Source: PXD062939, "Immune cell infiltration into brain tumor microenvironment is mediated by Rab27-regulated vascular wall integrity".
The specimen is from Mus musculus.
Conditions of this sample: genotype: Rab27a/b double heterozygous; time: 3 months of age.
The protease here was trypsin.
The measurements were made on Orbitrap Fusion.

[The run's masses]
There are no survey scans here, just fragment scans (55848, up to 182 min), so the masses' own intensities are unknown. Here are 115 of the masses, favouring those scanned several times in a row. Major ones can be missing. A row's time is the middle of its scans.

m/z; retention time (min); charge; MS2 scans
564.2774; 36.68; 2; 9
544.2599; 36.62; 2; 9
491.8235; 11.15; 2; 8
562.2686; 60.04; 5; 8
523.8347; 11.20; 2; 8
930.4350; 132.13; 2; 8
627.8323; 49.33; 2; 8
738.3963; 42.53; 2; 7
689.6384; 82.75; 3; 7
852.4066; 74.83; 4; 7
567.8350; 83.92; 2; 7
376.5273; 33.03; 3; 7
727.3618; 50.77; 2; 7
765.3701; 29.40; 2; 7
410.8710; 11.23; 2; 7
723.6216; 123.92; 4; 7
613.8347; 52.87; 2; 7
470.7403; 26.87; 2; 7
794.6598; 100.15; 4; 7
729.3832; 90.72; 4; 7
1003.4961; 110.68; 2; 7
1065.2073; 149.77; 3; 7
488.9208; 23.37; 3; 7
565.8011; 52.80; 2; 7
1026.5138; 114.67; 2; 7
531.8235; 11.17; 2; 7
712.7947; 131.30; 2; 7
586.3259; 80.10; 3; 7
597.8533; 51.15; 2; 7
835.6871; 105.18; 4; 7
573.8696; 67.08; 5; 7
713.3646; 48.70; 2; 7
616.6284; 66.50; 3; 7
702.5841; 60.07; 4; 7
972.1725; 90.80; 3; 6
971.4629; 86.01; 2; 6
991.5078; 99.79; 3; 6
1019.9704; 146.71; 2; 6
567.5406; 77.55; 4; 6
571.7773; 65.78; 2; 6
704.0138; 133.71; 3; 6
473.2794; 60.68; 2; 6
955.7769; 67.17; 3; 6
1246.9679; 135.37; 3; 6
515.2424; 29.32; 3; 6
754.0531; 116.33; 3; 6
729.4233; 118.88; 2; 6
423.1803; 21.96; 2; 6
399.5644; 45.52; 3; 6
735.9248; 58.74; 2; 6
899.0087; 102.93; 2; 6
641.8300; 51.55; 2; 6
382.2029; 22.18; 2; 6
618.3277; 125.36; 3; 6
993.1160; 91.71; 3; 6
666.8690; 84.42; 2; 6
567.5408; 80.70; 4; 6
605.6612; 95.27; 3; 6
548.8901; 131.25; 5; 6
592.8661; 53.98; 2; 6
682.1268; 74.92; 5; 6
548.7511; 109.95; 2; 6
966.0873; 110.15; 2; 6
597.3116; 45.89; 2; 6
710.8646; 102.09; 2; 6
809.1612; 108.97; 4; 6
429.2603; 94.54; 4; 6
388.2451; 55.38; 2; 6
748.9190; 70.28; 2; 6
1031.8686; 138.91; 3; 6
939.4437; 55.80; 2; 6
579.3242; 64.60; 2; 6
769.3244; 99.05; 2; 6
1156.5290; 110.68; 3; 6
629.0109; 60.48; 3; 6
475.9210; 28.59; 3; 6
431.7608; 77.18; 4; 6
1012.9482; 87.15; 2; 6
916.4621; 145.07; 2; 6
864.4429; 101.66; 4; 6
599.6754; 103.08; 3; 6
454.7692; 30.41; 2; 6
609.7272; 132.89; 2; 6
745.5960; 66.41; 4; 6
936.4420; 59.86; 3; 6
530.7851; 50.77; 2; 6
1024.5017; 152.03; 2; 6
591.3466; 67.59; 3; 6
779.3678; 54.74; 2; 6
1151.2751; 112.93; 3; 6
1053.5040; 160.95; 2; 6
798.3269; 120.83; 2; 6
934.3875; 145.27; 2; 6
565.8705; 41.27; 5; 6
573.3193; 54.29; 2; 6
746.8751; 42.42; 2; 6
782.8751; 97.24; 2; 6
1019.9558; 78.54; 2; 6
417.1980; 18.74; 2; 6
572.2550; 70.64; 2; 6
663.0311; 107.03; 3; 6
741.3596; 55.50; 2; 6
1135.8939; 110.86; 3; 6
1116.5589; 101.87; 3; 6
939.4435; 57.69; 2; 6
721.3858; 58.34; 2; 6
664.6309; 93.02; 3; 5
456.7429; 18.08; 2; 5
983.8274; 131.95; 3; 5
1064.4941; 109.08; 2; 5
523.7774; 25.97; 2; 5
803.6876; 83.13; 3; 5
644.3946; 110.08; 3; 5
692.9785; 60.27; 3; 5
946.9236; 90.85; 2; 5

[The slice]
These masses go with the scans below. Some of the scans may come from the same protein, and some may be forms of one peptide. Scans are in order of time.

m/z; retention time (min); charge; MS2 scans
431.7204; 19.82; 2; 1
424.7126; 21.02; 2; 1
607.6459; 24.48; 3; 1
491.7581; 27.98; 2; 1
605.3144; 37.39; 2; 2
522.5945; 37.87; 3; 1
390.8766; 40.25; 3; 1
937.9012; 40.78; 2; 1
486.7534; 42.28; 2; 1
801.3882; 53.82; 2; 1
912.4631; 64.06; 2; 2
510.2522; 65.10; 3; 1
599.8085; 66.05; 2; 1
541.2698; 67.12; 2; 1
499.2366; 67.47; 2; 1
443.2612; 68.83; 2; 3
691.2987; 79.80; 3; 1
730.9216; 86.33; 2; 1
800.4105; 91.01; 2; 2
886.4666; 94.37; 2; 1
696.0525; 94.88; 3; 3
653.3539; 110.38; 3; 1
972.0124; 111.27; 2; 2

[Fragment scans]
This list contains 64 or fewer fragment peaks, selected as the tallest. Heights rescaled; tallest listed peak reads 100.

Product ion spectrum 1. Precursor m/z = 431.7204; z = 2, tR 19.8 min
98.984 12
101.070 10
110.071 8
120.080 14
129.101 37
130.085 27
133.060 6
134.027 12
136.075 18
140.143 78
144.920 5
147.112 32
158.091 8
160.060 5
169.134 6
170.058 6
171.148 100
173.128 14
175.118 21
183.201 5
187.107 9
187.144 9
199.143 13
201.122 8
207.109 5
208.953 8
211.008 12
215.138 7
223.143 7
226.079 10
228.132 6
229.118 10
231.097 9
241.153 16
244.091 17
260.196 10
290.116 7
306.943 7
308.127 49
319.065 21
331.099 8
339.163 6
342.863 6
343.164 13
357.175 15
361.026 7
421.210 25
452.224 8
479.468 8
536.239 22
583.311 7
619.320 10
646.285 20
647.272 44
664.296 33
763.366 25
Candidate: VVQDLC[+58.0055]K
Match probability: 0.90
Ion assignments: 171.148: a2 | 308.127: y2 | 647.272: y5-17 | 129.101: y1-18 | 664.296: y5 | 147.112: y1 | 130.085: y1-17 | 421.210: y3 | 763.366: y6 | 536.239: y4 | 646.285: y5-18 | 244.091: QD internal | 357.175: QDL internal | 199.143: b2 | 101.070: immonium Q | 229.118: DL internal | 201.122: DL-28 internal | 290.116: y2-18 | 228.132: VQ internal

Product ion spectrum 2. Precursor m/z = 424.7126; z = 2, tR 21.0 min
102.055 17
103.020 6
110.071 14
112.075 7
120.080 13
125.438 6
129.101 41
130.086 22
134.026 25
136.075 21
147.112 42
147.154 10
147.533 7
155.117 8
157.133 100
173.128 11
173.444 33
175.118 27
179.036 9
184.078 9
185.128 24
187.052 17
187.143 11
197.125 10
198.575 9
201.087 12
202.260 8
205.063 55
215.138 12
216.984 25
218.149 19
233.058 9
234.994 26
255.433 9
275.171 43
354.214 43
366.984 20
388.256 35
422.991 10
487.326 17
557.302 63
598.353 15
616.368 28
Candidate: C[+58.0055]AEVIGAK
Match probability: 0.90
Ion assignments: 205.063: a2 | 275.171: y3 | 147.112: y1 | 129.101: y1-18 | 388.256: y4 | 616.368: y6 | 134.026: a1 | 130.086: y1-17 | 218.149: y2 | 102.055: immonium E | 487.326: y5 | 598.353: y6-18 | 233.058: b2

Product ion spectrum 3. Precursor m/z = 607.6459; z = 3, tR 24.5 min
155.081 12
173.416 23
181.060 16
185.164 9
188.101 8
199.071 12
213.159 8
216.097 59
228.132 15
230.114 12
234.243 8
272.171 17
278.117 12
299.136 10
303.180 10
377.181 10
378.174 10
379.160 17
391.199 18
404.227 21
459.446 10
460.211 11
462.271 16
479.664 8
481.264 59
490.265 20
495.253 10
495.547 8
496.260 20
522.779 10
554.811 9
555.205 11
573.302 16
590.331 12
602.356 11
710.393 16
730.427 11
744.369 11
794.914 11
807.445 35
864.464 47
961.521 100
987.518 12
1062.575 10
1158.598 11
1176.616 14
Candidate: SQTQSLNTPGPTLSHPR
Match probability: 0.99
Ion assignments: 961.521: y9 | 481.264: y9^2+ | 216.097: b2 | 864.464: y8 | 807.445: y7 | 404.227: y7^2+ | 496.260: y4 | 272.171: y2 | 710.393: y6 | 228.132: LN internal | 1176.616: y11 | 155.081: PG internal | 230.114: QT internal | 199.071: b2-17 | 1158.598: y11-18 | 299.136: b3-18 | 1062.575: y10 | 522.779: y10-18^2+ | 188.101: a2

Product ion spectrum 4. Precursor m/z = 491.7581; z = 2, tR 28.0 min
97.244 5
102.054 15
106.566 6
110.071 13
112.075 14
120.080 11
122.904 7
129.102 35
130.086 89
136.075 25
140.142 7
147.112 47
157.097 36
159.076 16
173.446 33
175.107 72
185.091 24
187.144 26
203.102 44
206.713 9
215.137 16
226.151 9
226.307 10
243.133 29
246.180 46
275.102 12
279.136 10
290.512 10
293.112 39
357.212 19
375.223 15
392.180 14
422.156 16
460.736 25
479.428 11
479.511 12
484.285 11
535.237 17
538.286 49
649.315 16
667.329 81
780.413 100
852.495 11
Candidate: TTIEYEVK
Match probability: 0.99
Ion assignments: 780.413: y6 | 130.086: y1-17 | 667.329: y5 | 175.107: a2 | 538.286: y4 | 147.112: y1 | 246.180: y2 | 203.102: b2 | 293.112: EY internal | 129.102: y1-18 | 243.133: IE internal | 187.144: TI-28 internal | 136.075: immonium Y | 185.091: b2-18 | 357.212: y3-18 | 535.237: IEYE internal | 422.156: EYE internal | 215.137: TI internal | 649.315: y5-18 | 375.223: y3 | 102.054: immonium E | 392.180: YEV internal | 275.102: EY-18 internal

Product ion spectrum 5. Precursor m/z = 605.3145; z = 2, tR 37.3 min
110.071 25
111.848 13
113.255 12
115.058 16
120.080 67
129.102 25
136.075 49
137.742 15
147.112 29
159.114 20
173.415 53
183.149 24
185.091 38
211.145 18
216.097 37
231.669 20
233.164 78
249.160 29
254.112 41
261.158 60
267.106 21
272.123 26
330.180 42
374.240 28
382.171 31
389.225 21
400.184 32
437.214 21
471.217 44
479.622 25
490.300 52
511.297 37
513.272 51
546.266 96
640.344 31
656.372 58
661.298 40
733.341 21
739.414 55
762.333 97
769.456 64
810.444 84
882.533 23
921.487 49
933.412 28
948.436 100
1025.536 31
Candidate: (fo)-GVSQAVEHINK
Match probability: 0.90
Ion assignments: 810.444: y7 | 261.158: y2 | 739.414: y6 | 513.272: y9^2+ | 921.487: y8-17 | 471.217: b5 | 254.112: b3-18 | 185.091: b2 | 511.297: y4 | 400.184: b4 | 382.171: b4-18 | 1025.536: y9 | 640.344: y5 | 147.112: y1 | 374.240: y3 | 272.123: b3 | 110.071: immonium H | 129.102: y1-18 | 437.214: AVEH internal

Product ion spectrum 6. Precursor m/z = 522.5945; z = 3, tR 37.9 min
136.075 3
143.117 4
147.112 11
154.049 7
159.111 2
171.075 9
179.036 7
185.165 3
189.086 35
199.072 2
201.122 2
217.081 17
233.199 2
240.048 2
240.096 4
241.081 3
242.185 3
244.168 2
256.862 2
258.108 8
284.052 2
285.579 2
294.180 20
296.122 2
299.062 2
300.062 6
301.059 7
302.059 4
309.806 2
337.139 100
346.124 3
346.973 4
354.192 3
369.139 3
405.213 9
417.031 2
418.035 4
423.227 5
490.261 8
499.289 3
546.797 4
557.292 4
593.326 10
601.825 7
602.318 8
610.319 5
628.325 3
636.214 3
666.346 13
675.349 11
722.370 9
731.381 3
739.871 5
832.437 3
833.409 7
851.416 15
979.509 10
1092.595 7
Candidate: SEEQLKEEGIEFK
Match probability: 0.99
Ion assignments: 189.086: a2 | 294.180: y2 | 217.081: b2 | 851.416: y7 | 666.346: y11-18^2+ | 147.112: y1 | 675.349: y11^2+ | 593.326: y5 | 979.509: y8 | 722.370: y6 | 405.213: y3-18 | 258.108: EQ internal | 602.318: y10-17^2+ | 490.261: y8^2+ | 833.409: y7-18 | 1092.595: y9 | 601.825: y10-18^2+ | 423.227: y3 | 739.871: y12^2+ | 240.096: EQ-18 internal | 546.797: y9^2+ | 242.185: LK internal | 499.289: EQLK internal | 346.124: b3 | 199.072: b2-18

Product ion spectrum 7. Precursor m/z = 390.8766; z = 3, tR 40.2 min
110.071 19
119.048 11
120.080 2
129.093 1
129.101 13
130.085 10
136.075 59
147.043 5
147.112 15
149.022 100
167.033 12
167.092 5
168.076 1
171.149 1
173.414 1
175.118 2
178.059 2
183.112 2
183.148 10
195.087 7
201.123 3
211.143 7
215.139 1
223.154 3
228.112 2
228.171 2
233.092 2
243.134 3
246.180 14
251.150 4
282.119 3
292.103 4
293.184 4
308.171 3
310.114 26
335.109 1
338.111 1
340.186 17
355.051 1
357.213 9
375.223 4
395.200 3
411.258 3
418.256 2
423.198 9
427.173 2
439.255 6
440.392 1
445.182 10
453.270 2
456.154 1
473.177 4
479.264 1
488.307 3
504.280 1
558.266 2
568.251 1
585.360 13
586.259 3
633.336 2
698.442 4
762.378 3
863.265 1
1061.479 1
Candidate: YDGHLPIEVK
Match probability: 0.99
Ion assignments: 136.075: immonium Y | 310.114: DGH internal | 110.071: immonium H | 340.186: PIE internal | 147.112: y1 | 246.180: y2 | 585.360: y5 | 129.101: y1-18 | 130.085: y1-17 | 445.182: a4 | 357.213: y3-18 | 423.198: DGHL internal | 439.255: PIEV internal | 375.223: y3 | 698.442: y6 | 293.184: y5^2+ | 473.177: b4 | 308.171: GHL internal | 488.307: y4 | 586.259: b5 | 453.270: LPIE internal | 228.171: y2-18 | 558.266: a5 | 418.256: y7^2+ | 504.280: y9^2+ | 568.251: b5-18

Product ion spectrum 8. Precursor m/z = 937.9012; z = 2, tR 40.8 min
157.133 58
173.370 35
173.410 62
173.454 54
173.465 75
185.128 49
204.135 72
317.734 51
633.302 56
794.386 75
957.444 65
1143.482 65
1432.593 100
Candidate: IAEESDSGEYSC[+58.0055]TAGIGK
Match probability: 0.90
Ion assignments: 1432.593: y14 | 794.386: y8 | 204.135: y2 | 1143.482: y11 | 957.444: y9 | 157.133: a2 | 185.128: b2

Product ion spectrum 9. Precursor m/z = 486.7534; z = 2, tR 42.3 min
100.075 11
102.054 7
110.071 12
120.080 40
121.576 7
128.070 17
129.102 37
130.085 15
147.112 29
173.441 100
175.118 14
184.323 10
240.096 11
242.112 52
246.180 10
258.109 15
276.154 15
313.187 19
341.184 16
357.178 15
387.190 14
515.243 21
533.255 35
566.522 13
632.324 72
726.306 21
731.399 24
Candidate: (fo)-VNVVEQEK
Match probability: 0.90
Ion assignments: 632.324: y5 | 242.112: b2 | 129.102: y1-18 | 533.255: y4 | 147.112: y1 | 731.399: y6 | 515.243: y4-18 | 313.187: a3 | 128.070: b1 | 341.184: b3 | 357.178: VEQ internal | 276.154: y2 | 258.109: EQ internal | 130.085: y1-17 | 387.190: y3-17 | 240.096: EQ-18 internal | 100.075: a1 | 102.054: immonium E

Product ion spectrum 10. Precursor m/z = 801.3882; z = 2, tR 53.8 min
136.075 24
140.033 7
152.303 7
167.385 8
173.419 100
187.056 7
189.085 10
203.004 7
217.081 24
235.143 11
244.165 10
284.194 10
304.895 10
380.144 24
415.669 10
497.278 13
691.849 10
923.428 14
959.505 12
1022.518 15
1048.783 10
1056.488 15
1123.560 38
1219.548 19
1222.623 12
Candidate: SEYVTVQESFSTPK
Match probability: 0.90
Ion assignments: 1123.560: y10 | 136.075: immonium Y | 217.081: b2 | 380.144: b3 | 1022.518: y9 | 1222.623: y11 | 244.165: y2 | 189.085: a2

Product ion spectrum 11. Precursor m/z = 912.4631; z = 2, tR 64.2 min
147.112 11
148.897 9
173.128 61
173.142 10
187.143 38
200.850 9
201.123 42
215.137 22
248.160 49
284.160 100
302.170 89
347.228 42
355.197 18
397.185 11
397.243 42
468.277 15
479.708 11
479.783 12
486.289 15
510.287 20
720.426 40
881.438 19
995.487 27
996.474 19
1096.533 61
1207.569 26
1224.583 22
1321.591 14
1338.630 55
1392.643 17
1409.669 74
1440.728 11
Candidate: SITIANQTNC[+58.0055]PLYVTK
Match probability: 0.90
Ion assignments: 284.160: b3-18 | 302.170: b3 | 1409.669: y12 | 173.128: a2 | 1096.533: y9 | 1338.630: y11 | 248.160: y2 | 201.123: b2 | 397.243: b4-18 | 347.228: y3 | 720.426: y6 | 187.143: IT-28 internal | 995.487: y8 | 1207.569: y10-17 | 215.137: IT internal | 1224.583: y10 | 510.287: y4 | 881.438: y7 | 1392.643: y12-17 | 468.277: b5-18 | 486.289: b5 | 1321.591: y11-17 | 147.112: y1

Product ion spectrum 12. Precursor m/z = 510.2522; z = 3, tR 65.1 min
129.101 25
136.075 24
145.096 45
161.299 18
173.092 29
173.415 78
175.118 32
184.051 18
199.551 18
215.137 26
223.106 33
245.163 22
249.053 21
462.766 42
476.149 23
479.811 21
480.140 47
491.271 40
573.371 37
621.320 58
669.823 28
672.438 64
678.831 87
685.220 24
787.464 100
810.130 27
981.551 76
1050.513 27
Candidate: ATDC[+58.0055]VGHDVATLLR
Match probability: 0.90
Ion assignments: 787.464: y7 | 678.831: y12^2+ | 981.551: y9 | 672.438: y6 | 621.320: y11^2+ | 145.096: a2 | 462.766: y8^2+ | 491.271: y9^2+ | 573.371: y5 | 175.118: y1 | 173.092: b2 | 669.823: y12-18^2+ | 215.137: TL internal

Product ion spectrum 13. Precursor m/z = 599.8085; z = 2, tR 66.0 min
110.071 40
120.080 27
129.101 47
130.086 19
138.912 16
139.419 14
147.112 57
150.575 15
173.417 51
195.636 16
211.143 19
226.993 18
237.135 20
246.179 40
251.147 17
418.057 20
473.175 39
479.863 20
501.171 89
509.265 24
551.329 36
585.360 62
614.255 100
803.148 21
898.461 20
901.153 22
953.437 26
Candidate: (fo)-YDGHLPIEVK
Match probability: 0.35
Not ruled out: something unlisted [0.65]
Ion assignments: 614.255: b5 | 501.171: b4 | 585.360: y5 | 147.112: y1 | 129.101: y1-18 | 110.071: immonium H | 246.179: y2 | 473.175: a4 | 953.437: b8 | 211.143: LP internal | 130.086: y1-17 | 251.147: HL internal

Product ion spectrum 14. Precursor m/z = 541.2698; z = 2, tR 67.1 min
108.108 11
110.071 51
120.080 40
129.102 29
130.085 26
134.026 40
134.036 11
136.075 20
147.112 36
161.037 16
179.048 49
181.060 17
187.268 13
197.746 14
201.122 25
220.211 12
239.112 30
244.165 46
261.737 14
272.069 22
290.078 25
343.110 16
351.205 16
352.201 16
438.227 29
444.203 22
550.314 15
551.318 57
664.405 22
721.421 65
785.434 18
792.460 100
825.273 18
Candidate: C[+58.0055]QAGILSGFK
Match probability: 0.90
Ion assignments: 792.460: y8 | 721.421: y7 | 551.318: y5 | 134.026: a1 | 120.080: immonium F | 147.112: y1 | 129.102: y1-18 | 438.227: y4 | 130.085: y1-17 | 201.122: LS internal | 290.078: b2 | 272.069: b2-18 | 664.405: y6 | 351.205: y3 | 343.110: b3-18

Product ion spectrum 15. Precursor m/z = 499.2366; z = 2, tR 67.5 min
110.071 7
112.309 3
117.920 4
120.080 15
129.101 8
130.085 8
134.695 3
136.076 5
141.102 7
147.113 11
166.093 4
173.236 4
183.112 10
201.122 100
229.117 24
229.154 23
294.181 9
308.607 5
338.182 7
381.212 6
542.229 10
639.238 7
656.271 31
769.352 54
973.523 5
Candidate: DLLNC[+58.0055]SFK
Match probability: 0.90
Ion assignments: 201.122: a2 | 769.352: y6 | 656.271: y5 | 229.117: b2 | 120.080: immonium F | 147.113: y1 | 542.229: y4 | 294.181: y2 | 129.101: y1-18 | 130.085: y1-17 | 639.238: y5-17 | 381.212: y3

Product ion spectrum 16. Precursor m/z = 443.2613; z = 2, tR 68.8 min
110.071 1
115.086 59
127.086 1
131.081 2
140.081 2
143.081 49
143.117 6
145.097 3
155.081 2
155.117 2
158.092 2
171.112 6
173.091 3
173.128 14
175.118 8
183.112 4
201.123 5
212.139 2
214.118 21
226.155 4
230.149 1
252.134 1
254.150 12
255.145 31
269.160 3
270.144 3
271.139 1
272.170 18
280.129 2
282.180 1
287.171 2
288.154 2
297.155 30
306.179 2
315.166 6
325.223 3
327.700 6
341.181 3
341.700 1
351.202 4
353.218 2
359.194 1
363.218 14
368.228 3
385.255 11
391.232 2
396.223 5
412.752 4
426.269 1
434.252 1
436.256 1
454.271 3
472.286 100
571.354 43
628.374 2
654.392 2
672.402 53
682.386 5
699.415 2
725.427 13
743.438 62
Candidate: VSQVSLPR
Match probability: 0.75
Not ruled out: something unlisted [0.25]
Ion assignments: 472.286: y4 | 571.354: y5 | 255.145: y2-17 | 297.155: b3-18 | 272.170: y2 | 173.128: SL-28 internal | 385.255: y3 | 175.118: y1 | 315.166: b3 | 201.123: SL internal | 396.223: b4-18 | 682.386: y6-17 | 183.112: SL-18 internal | 368.228: y3-17 | 454.271: y4-18 | 158.092: y1-17 | 287.171: a3 | 699.415: y6 | 341.700: y6-17^2+ | 434.252: precursor-18^2+

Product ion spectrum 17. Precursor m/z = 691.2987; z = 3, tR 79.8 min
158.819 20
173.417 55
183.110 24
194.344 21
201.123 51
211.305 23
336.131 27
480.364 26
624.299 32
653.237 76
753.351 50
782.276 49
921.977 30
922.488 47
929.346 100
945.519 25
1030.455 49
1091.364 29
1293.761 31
Candidate: THNSALEYNIFEGMEC[+58.0055]R
Match probability: 0.90
Ion assignments: 929.346: y7 | 653.237: y5 | 753.351: b7 | 782.276: y6 | 1030.455: b9 | 624.299: b6 | 336.131: y2

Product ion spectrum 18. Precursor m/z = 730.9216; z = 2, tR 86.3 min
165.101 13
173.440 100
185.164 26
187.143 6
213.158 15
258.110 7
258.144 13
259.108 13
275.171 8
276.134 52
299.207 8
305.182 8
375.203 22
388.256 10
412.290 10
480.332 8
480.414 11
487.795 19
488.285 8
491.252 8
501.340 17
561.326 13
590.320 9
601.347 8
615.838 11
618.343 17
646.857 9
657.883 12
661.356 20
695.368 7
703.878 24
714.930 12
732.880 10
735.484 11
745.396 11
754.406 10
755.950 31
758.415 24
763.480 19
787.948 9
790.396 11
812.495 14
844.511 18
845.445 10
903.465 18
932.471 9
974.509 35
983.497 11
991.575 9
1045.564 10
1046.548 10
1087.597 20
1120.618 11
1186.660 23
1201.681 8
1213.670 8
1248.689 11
Candidate: LVQEFTEIIIQK
Match probability: 0.99
Ion assignments: 185.164: a2 | 1186.660: b10 | 844.511: y7 | 501.340: y4 | 213.158: b2 | 258.144: y2-17 | 1120.618: y9 | 615.838: y10-18^2+ | 1248.689: y10 | 388.256: y3 | 991.575: y8 | 275.171: y2

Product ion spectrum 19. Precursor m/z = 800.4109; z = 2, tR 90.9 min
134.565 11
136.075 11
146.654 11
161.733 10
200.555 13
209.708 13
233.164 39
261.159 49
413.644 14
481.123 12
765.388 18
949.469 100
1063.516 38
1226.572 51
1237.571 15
Candidate: LFIYNPSSGEFLGR
Match probability: 0.90
Ion assignments: 949.469: y9 | 1226.572: y11 | 261.159: b2 | 233.164: a2 | 1063.516: y10 | 765.388: y7 | 136.075: immonium Y

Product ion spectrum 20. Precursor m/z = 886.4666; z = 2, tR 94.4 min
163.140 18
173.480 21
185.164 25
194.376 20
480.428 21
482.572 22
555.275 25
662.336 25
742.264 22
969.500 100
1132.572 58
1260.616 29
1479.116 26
Candidate: VLEGLQYPFAVTSYGK
Match probability: 0.90
Ion assignments: 969.500: y9 | 1132.572: y10 | 1260.616: y11 | 185.164: a2 | 555.275: y5

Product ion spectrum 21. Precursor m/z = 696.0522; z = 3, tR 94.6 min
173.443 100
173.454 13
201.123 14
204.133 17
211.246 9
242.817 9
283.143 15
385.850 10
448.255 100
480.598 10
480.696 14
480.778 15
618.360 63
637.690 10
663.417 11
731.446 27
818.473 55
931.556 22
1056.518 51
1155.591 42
Candidate: KLPSDVTEGEVISLGLPFGK
Match probability: 0.90
Ion assignments: 448.255: y4 | 618.360: y6 | 818.473: y8 | 1056.518: b10 | 1155.591: b11 | 731.446: y7 | 931.556: y9 | 204.133: y2 | 201.123: VT internal

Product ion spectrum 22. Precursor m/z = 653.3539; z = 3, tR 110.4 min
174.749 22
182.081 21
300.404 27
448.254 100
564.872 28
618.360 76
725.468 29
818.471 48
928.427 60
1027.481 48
Against scan 21, this peptide measures about 128.09 Da lighter. Recurring here: that scan's y4, y6 and y8. Shifted by that mass: scan 21's b10 to 928.427 (b9 here), b11 to 1027.481 (b10 here).
Candidate: LPSDVTEGEVISLGLPFGK
Match probability: 0.90
Ion assignments: 448.254: y4 | 618.360: y6 | 928.427: b9 | 1027.481: b10 | 818.471: y8

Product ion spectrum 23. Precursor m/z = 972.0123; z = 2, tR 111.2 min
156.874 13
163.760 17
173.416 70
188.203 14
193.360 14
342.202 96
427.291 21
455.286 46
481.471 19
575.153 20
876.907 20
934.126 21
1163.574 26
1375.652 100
Candidate: IIDLIPDGYPQISC[+58.0055]LPK
Match probability: 0.90
Ion assignments: 1375.652: y12 | 342.202: b3 | 455.286: b4 | 1163.574: y10 | 427.291: a4

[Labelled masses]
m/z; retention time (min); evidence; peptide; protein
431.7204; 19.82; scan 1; VVQDLC[+58.0055]K; Etfa
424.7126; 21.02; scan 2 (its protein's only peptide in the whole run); C[+58.0055]AEVIGAK; Iars2 (rests on one peptide)
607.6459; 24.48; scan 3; SQTQSLNTPGPTLSHPR; Sorbs3
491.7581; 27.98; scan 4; TTIEYEVK; Pecam1
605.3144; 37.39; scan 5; (fo)-GVSQAVEHINK; Eno1
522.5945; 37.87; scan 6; SEEQLKEEGIEFK; Dld
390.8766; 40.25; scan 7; YDGHLPIEVK; Nampt
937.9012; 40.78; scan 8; IAEESDSGEYSC[+58.0055]TAGIGK; Pecam1
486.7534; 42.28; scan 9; (fo)-VNVVEQEK; Eno1
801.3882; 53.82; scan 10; SEYVTVQESFSTPK; Pecam1
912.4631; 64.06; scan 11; SITIANQTNC[+58.0055]PLYVTK; Dpysl2
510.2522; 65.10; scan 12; ATDC[+58.0055]VGHDVATLLR; Hk1
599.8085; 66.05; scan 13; (fo)-YDGHLPIEVK (only a guess); Nampt, if the peptide is right
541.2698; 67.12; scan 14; C[+58.0055]QAGILSGFK; Pecam1
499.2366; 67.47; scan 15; DLLNC[+58.0055]SFK; Nampt
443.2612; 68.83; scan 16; VSQVSLPR (uncertain); -
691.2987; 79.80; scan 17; THNSALEYNIFEGMEC[+58.0055]R; Dpysl2
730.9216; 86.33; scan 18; LVQEFTEIIIQK; Pecam1
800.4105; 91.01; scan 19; LFIYNPSSGEFLGR; Atp1b3
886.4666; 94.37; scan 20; VLEGLQYPFAVTSYGK; Nid1
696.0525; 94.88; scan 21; KLPSDVTEGEVISLGLPFGK; Ptbp1
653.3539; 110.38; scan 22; LPSDVTEGEVISLGLPFGK; Ptbp1
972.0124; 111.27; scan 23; IIDLIPDGYPQISC[+58.0055]LPK; Atp1b3

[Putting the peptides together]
- Scans 4, 8, 10, 14 and 18: 5 peptides of Platelet endothelial cell adhesion molecule (Pecam1, Q08481). These scans cover residues 109-116, 195-204, 213-226, 252-263 and 364-381 of its 727 residues.
- Scans 5 and 9: 2 peptides of Alpha-enolase (Eno1, P17182). These scans cover residues 61-71 and 82-89 of its 434 residues.
- Scans 7 and 15: 2 peptides of Nicotinamide phosphoribosyltransferase (Nampt, Q99KQ4). These scans cover residues 108-117 and 393-400 of its 491 residues. Scan 13 may belong here too.
- Scans 11 and 17: 2 peptides of Dihydropyrimidinase-related protein 2 (Dpysl2, O08553). These scans cover residues 239-254 and 424-440 of its 572 residues.
- Scans 19 and 23: 2 peptides of Sodium/potassium-transporting ATPase subunit beta-3 (Atp1b3, P97370). These scans cover residues 18-31 and 178-194 of its 278 residues.
- Scans 21 and 22: 2 peptides of Polypyrimidine tract-binding protein 1 (Ptbp1, P17225). These scans cover residues 64-83 of its 555 residues.